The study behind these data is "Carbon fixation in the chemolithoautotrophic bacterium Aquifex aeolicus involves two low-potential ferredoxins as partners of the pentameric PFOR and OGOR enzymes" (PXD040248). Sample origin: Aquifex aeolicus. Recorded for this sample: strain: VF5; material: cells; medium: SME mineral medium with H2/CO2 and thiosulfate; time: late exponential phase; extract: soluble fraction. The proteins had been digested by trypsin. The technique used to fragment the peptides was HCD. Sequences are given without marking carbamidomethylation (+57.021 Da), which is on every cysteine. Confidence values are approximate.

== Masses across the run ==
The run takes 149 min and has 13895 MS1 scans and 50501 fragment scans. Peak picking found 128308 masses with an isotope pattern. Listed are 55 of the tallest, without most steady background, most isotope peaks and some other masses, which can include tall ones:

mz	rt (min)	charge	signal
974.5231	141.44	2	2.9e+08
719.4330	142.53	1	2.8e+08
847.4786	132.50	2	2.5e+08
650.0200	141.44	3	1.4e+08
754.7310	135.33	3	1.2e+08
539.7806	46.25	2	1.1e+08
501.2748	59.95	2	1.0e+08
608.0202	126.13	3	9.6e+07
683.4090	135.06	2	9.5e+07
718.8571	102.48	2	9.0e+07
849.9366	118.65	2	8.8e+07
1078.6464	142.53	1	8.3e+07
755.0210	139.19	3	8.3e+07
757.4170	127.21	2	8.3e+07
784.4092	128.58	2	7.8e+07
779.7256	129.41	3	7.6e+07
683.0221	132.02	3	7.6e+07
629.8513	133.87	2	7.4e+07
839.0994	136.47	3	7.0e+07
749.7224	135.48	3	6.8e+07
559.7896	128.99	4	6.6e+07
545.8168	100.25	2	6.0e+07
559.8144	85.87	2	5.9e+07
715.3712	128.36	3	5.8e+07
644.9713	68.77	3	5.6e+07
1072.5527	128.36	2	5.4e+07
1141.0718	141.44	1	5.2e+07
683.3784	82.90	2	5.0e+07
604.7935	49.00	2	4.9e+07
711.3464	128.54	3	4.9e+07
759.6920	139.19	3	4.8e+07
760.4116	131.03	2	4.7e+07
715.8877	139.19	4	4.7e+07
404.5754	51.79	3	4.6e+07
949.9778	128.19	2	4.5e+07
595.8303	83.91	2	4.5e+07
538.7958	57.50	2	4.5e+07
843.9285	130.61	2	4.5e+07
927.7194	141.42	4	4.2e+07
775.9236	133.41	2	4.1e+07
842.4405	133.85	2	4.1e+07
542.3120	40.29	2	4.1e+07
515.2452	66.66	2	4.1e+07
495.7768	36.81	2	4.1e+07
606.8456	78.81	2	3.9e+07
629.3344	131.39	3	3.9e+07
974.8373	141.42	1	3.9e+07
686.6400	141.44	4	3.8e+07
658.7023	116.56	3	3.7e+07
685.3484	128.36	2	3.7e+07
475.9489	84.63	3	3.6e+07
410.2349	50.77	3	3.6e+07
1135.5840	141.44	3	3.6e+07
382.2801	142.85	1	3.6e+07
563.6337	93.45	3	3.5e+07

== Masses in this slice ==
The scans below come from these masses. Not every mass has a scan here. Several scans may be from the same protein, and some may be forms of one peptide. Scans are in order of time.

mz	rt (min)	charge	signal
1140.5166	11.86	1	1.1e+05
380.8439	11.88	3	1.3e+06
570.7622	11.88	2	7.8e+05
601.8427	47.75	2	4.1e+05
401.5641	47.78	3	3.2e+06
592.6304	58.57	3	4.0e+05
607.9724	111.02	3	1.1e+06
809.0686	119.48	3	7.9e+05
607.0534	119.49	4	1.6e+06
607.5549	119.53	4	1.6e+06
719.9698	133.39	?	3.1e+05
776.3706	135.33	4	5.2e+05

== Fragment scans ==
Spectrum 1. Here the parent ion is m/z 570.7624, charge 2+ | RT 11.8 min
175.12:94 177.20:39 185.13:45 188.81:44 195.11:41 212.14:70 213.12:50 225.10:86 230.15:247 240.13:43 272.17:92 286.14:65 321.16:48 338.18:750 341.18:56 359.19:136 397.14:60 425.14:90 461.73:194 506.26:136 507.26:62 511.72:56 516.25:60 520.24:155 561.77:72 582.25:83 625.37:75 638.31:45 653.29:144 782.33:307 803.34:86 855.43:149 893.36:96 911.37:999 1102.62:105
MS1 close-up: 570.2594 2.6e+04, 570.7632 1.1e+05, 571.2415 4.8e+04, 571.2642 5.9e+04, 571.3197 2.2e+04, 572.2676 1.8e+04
What each peak is: {"175.12": "y1", "212.14": "b2-H2O", "213.12": "b2-NH3", "230.15": "b2", "321.16": "y2-NH3", "338.18": "y2", "341.18": "b3-H2O", "359.19": "b3", "520.24": "y8++", "582.25": "y4", "653.29": "y5", "782.33": "y6", "803.34": "b7", "893.36": "y7-H2O", "911.37": "y7"}
Match: TKEEAEDYR
Confidence in the match: almost certain
Close rivals: none

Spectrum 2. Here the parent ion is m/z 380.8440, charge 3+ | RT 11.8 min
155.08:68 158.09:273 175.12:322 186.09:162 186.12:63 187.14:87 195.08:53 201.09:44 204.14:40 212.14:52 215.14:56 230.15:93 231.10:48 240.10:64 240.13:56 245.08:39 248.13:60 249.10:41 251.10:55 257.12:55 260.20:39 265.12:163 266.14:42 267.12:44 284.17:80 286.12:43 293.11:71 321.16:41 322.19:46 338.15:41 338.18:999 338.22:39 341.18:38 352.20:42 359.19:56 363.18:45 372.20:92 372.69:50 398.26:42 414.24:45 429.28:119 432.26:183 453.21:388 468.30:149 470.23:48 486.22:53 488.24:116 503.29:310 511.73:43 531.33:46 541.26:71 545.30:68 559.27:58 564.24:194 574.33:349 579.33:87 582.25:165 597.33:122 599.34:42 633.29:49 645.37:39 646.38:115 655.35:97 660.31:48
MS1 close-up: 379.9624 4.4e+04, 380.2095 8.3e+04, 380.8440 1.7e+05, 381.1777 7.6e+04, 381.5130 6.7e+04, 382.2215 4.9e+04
The same neutral mass as scan 1, at another charge and at about the same time. Recurring here: scan 1's b2, b3, y1, y2 and y4.
What each peak is: {"158.09": "y1-NH3", "175.12": "y1", "201.09": "int EA", "212.14": "b2-H2O", "230.15": "b2", "245.08": "int ED", "321.16": "y2-NH3", "338.18": "y2", "341.18": "b3-H2O", "359.19": "b3", "453.21": "y3", "470.23": "b4-H2O", "488.24": "b4", "541.26": "b5-H2O", "559.27": "b5", "564.24": "y4-H2O", "582.25": "y4"}
Match: TKEEAEDYR
Confidence in the match: almost certain
Close rivals: none

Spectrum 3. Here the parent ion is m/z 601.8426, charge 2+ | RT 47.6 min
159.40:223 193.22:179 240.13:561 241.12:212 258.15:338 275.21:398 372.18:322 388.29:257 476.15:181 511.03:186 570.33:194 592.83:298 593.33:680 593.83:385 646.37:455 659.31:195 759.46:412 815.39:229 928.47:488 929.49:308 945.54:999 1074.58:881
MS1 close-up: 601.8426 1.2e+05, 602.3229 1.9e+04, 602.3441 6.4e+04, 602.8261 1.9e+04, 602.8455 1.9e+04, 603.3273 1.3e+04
What each peak is: {"240.13": "b2-H2O", "241.12": "b2-NH3", "258.15": "b2", "275.21": "y2", "372.18": "int IEE", "388.29": "y3", "592.83": "precursor-H2O++", "593.33": "precursor-NH3++", "646.37": "y5", "759.46": "y6", "815.39": "b6", "928.47": "b7", "945.54": "y7", "1074.58": "y8"}
Match: KEWIEEIKK
Confidence in the match: almost certain
Close rivals: none

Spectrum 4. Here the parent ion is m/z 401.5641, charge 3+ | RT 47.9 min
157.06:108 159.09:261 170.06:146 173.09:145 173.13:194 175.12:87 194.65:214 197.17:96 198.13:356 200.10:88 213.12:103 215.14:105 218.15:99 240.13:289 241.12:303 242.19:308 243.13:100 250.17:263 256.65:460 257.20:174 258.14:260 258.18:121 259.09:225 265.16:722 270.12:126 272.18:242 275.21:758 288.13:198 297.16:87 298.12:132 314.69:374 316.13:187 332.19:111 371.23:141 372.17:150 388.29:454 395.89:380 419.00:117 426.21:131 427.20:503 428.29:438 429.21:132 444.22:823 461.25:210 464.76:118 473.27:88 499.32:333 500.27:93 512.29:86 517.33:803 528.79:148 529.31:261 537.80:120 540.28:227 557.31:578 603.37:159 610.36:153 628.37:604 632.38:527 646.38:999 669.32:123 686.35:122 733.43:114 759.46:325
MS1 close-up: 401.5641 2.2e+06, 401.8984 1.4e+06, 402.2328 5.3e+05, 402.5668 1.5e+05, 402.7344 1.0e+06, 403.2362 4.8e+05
The same neutral mass as scan 3, at another charge and at about the same time. Shared peaks include scan 3's b2, y2, y3, y5 and y6.
What each peak is: {"159.09": "imm W", "194.65": "y3++", "215.14": "int IE-CO", "240.13": "b2-H2O", "241.12": "b2-NH3", "242.19": "int IK", "243.13": "int IE", "250.17": "y4-H2O++", "257.20": "y2-H2O", "258.14": "b2", "258.18": "y2-NH3", "259.09": "int EE", "275.21": "y2", "288.13": "int EW-CO", "298.12": "int EW-H2O", "314.69": "y5-H2O++", "316.13": "int EW", "371.23": "y6-H2O++", "372.17": "int IEE", "388.29": "y3", "395.89": "precursor-NH3+++", "426.21": "b3-H2O", "427.20": "b3-NH3", "429.21": "int EWI", "444.22": "b3", "464.76": "y7-NH3++", "473.27": "y7++", "499.32": "y4-H2O", "500.27": "int EEIK", "517.33": "y4", "528.79": "b8++", "537.80": "y8++", "540.28": "b4-NH3", "557.31": "b4", "628.37": "y5-H2O", "646.38": "y5", "669.32": "b5-NH3", "686.35": "b5", "759.46": "y6"}
Match: KEWIEEIKK
Confidence in the match: almost certain
Close rivals: none

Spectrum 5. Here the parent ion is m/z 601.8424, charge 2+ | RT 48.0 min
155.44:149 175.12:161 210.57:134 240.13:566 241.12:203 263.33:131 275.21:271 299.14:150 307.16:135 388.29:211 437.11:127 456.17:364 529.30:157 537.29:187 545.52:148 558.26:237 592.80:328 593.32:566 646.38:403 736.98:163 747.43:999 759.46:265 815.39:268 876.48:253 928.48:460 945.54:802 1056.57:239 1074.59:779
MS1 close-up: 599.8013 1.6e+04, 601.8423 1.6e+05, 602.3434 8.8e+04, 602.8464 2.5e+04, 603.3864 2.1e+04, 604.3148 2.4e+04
The same neutral mass as scan 4, at another charge and at about the same time. Shared peaks include that scan's y2, y3, y5 and y6.
What each peak is: {"240.13": "b2-H2O", "241.12": "b2-NH3", "275.21": "y2", "388.29": "y3", "558.26": "int EWIE", "593.32": "precursor-NH3++", "646.38": "y5", "759.46": "y6", "815.39": "b6", "928.48": "b7", "945.54": "y7", "1056.57": "b8", "1074.59": "y8"}
Match: KEWIEEIKK
Confidence in the match: almost certain
Close rivals: none

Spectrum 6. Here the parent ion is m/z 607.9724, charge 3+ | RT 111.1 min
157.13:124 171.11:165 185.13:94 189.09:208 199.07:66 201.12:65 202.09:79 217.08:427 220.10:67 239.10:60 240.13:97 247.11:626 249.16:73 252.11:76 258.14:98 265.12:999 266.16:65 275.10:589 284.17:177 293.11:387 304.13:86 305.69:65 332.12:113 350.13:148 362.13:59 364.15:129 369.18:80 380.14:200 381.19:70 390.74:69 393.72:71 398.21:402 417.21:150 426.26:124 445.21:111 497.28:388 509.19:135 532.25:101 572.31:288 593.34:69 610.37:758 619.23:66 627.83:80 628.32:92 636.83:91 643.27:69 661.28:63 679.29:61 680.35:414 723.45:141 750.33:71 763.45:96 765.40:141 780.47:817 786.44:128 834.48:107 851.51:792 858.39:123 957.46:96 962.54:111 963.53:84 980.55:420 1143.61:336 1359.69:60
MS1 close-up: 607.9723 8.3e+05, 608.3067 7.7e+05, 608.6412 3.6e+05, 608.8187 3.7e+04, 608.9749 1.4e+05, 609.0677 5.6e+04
What each peak is: {"171.11": "int GL", "189.09": "int SE-CO", "199.07": "int SE-H2O", "201.12": "int LS", "217.08": "int SE", "240.13": "int GLS-H2O", "252.11": "int NH", "258.14": "int GLS", "265.12": "a2", "266.16": "y2-H2O", "275.10": "b2-H2O", "284.17": "y2", "293.11": "b2", "305.69": "y5++", "332.12": "b3-H2O", "350.13": "b3", "362.13": "int SEY-H2O", "364.15": "int YEA", "380.14": "int SEY", "381.19": "y3-NH3", "390.74": "y7++", "398.21": "y3", "426.26": "y8++", "445.21": "b4-H2O", "497.28": "y4", "509.19": "int SEYE", "572.31": "y10++", "593.34": "y5-NH3", "610.37": "y5", "627.83": "y11-H2O++", "628.32": "y11-NH3++", "636.83": "y11++", "661.28": "b6-H2O", "679.29": "b6", "680.35": "y12++", "723.45": "y6", "763.45": "y7-NH3", "765.40": "y14++", "780.47": "y7", "834.48": "y8-NH3", "851.51": "y8", "962.54": "y9-H2O", "963.53": "y9-NH3", "980.55": "y9", "1143.61": "y10", "1359.69": "y12"}
Match: EYGLSEYEAGILVNHK
Confidence in the match: almost certain
Close rivals: none

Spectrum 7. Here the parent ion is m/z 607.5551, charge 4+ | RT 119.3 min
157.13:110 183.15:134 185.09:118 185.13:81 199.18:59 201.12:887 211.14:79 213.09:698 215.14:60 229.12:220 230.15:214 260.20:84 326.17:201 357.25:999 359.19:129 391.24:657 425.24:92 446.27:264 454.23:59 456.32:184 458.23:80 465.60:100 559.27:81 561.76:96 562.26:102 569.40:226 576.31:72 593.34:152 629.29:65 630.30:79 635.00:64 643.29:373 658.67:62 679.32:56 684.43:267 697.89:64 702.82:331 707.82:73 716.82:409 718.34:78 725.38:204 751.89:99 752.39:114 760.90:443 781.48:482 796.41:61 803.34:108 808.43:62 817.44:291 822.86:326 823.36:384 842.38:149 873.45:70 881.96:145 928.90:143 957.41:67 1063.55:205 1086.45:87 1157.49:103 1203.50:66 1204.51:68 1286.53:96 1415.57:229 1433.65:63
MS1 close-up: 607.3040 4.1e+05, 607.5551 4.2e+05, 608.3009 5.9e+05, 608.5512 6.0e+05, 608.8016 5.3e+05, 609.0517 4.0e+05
What each peak is: {"230.15": "b2", "260.20": "y2", "326.17": "int PDL", "357.25": "y3", "359.19": "b3", "391.24": "y7++", "425.24": "int PDLV", "456.32": "y4", "559.27": "b5", "561.76": "b9++", "562.26": "b9++ isotope", "569.40": "y5", "630.30": "int YRYF", "643.29": "b10++", "684.43": "y6", "707.82": "b11-H2O++", "716.82": "b11++", "781.48": "y7", "803.34": "b7", "822.86": "b13++", "823.36": "b13++ isotope", "928.90": "b15++"}
Match: TKEEAEDYRYFPDPDLVPLK via the M+2 peak
Confidence in the match: almost certain
Close rivals: none

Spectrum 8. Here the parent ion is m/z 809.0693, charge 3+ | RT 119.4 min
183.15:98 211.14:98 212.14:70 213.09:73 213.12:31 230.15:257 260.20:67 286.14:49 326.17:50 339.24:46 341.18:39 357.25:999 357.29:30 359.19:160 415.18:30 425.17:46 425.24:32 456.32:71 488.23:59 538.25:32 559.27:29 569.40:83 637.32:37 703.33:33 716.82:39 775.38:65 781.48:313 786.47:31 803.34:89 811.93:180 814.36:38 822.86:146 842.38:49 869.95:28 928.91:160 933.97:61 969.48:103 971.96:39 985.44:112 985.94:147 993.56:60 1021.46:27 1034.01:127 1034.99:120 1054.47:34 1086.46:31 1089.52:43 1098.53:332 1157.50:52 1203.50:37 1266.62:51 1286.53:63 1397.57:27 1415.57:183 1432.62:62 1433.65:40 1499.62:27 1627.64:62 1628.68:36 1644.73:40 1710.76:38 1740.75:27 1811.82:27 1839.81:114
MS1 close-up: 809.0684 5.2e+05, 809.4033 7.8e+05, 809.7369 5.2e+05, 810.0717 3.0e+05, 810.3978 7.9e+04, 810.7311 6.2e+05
Relative to scan 1, the neutral mass is about 1284.68 Da heavier. The peaks in common include that scan's b2, b3 and b7.
What each peak is: {"183.15": "int PL-CO", "211.14": "int PL", "212.14": "b2-H2O", "213.09": "int PD", "213.12": "b2-NH3", "230.15": "b2", "260.20": "y2", "326.17": "int PDL", "339.24": "y3-H2O", "341.18": "b3-H2O", "357.25": "y3", "359.19": "b3", "425.17": "int PDPD", "425.24": "int PDLV", "456.32": "y4", "488.23": "b4", "538.25": "int PDPDL", "559.27": "b5", "569.40": "y5", "637.32": "int PDPDLV", "716.82": "b11++", "775.38": "y19+++", "781.48": "y7", "803.34": "b7", "811.93": "y13++", "822.86": "b13++", "928.91": "b15++", "933.97": "y15++", "969.48": "y16++", "985.44": "b16++", "985.94": "b16++ isotope", "993.56": "y9", "1034.01": "y17++", "1089.52": "y18-H2O++", "1098.53": "y18++", "1644.73": "b13"}
Match: TKEEAEDYRYFPDPDLVPLK
Confidence in the match: almost certain
Close rivals: none

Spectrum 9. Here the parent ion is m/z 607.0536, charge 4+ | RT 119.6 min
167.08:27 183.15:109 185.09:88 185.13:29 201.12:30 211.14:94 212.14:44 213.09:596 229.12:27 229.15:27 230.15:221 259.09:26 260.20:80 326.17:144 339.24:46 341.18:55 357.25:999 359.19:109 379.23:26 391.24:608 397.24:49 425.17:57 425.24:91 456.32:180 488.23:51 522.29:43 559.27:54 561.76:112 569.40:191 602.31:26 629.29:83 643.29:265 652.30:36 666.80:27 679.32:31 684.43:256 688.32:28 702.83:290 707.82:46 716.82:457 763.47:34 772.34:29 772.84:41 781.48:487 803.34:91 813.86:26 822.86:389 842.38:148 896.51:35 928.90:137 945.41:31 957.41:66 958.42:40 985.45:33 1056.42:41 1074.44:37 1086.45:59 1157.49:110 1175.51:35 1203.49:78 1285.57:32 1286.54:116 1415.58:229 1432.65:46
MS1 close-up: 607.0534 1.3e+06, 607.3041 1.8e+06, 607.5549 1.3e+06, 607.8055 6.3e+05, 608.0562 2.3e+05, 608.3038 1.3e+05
The same neutral mass as scan 8, at another charge and at about the same time. Recurring here: that scan's b13++, b15++, b16++, y2, y3, y4, y5 and y7.
What each peak is: {"183.15": "int PL-CO", "185.09": "int PD-CO", "201.12": "int DL-CO", "211.14": "int PL", "212.14": "b2-H2O", "213.09": "int PD", "229.12": "int DL", "230.15": "b2", "259.09": "int EE", "260.20": "y2", "326.17": "int PDL", "339.24": "y3-H2O", "341.18": "b3-H2O", "357.25": "y3", "359.19": "b3", "391.24": "y7++", "425.17": "int PDPD", "425.24": "int PDLV", "456.32": "y4", "488.23": "b4", "522.29": "int PDLVP", "559.27": "b5", "561.76": "b9++", "569.40": "y5", "643.29": "b10++", "684.43": "y6", "688.32": "b6", "707.82": "b11-H2O++", "716.82": "b11++", "763.47": "y7-H2O", "781.48": "y7", "803.34": "b7", "813.86": "b13-H2O++", "822.86": "b13++", "896.51": "y8", "928.90": "b15++", "985.45": "b16++", "1285.57": "b10", "1432.65": "b11"}
Match: TKEEAEDYRYFPDPDLVPLK
Confidence in the match: almost certain
Close rivals: none

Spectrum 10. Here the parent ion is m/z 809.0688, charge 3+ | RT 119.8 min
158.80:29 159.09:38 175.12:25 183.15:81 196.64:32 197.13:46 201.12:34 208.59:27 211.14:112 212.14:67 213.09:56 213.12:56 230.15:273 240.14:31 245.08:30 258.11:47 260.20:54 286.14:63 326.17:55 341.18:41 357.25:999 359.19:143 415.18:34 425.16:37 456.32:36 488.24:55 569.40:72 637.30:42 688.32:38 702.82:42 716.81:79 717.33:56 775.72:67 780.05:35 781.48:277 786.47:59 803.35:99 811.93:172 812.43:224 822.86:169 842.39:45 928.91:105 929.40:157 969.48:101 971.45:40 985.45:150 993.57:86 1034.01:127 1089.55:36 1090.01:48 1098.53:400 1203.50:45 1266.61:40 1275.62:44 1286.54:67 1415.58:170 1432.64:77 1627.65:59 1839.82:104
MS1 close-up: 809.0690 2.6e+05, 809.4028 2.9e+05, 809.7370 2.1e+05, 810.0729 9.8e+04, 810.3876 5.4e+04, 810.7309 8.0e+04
Same neutral mass as scan 9, in a different charge state and at about the same time. The peaks in common include that scan's b13++, b15++, b16++, y2, y3, y4, y5 and y7.
What each peak is: {"183.15": "int PL-CO", "197.13": "int VP", "211.14": "int PL", "212.14": "b2-H2O", "213.09": "int PD", "213.12": "b2-NH3", "230.15": "b2", "245.08": "int ED", "260.20": "y2", "326.17": "int PDL", "341.18": "b3-H2O", "357.25": "y3", "359.19": "b3", "425.16": "int PDPD", "456.32": "y4", "488.24": "b4", "569.40": "y5", "688.32": "b6", "716.81": "b11++", "781.48": "y7", "803.35": "b7", "811.93": "y13++", "812.43": "y13++ isotope", "822.86": "b13++", "928.91": "b15++", "969.48": "y16++", "985.45": "b16++", "993.57": "y9", "1034.01": "y17++", "1090.01": "y18-NH3++", "1098.53": "y18++", "1432.64": "b11"}
Match: TKEEAEDYRYFPDPDLVPLK
Confidence in the match: almost certain
Close rivals: none

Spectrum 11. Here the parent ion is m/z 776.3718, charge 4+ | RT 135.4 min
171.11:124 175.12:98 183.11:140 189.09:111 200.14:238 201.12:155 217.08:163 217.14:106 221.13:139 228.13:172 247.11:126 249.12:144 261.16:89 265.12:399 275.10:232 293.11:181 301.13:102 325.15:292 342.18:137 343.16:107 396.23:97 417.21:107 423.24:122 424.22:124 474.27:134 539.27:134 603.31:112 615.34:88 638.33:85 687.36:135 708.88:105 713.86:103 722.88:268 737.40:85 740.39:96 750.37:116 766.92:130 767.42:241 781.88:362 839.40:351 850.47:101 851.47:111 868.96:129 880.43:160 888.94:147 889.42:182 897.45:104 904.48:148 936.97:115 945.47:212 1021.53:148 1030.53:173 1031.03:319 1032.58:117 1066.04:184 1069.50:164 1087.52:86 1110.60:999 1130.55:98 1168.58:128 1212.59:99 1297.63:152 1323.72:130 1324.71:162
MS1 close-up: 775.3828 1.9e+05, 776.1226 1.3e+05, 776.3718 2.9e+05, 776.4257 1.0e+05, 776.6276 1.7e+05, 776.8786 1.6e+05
What each peak is: {"175.12": "y1", "265.12": "a2", "275.10": "b2-H2O", "293.11": "b2", "474.27": "y4", "603.31": "y5", "687.36": "y18+++", "750.37": "y6", "781.88": "y13++", "839.40": "y14++", "880.43": "y23+++", "888.94": "y15++", "897.45": "y7", "936.97": "y16-NH3++", "945.47": "y16++", "1021.53": "y18-H2O++", "1030.53": "y18++", "1031.03": "y18++ isotope", "1066.04": "y19++", "1069.50": "y9", "1130.55": "y20++", "1168.58": "y10", "1297.63": "y11"}
Match: EYGLSEYEAGILVN[+0.9840]HKEVGDFFEEAVR via the M+1 peak
Confidence in the match: highly likely
Close rivals: none

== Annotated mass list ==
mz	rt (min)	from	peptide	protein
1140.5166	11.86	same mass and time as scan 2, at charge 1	TKEEAEDYR	gatB
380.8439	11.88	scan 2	TKEEAEDYR	gatB
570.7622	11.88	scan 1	TKEEAEDYR	gatB
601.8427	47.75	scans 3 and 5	KEWIEEIKK	gatB
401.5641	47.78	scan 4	KEWIEEIKK	gatB
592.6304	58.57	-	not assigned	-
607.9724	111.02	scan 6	EYGLSEYEAGILVNHK	gatB
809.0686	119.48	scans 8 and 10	TKEEAEDYRYFPDPDLVPLK	gatB
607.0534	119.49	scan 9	TKEEAEDYRYFPDPDLVPLK	gatB
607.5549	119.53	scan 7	TKEEAEDYRYFPDPDLVPLK via the M+2 peak	gatB
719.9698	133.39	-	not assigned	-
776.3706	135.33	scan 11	EYGLSEYEAGILVN[+0.9840]HKEVGDFFEEAVR via the M+1 peak	gatB

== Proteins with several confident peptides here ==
- Scans 1, 2, 3, 4, 5, 6, 7, 8, 9, 10 and 11: 5 peptides of Aspartyl/glutamyl-tRNA(Asn/Gln) amidotransferase subunit B (gatB, O66766). These scans cover residues 263-282, 285-293 and 309-335 of its 478 residues.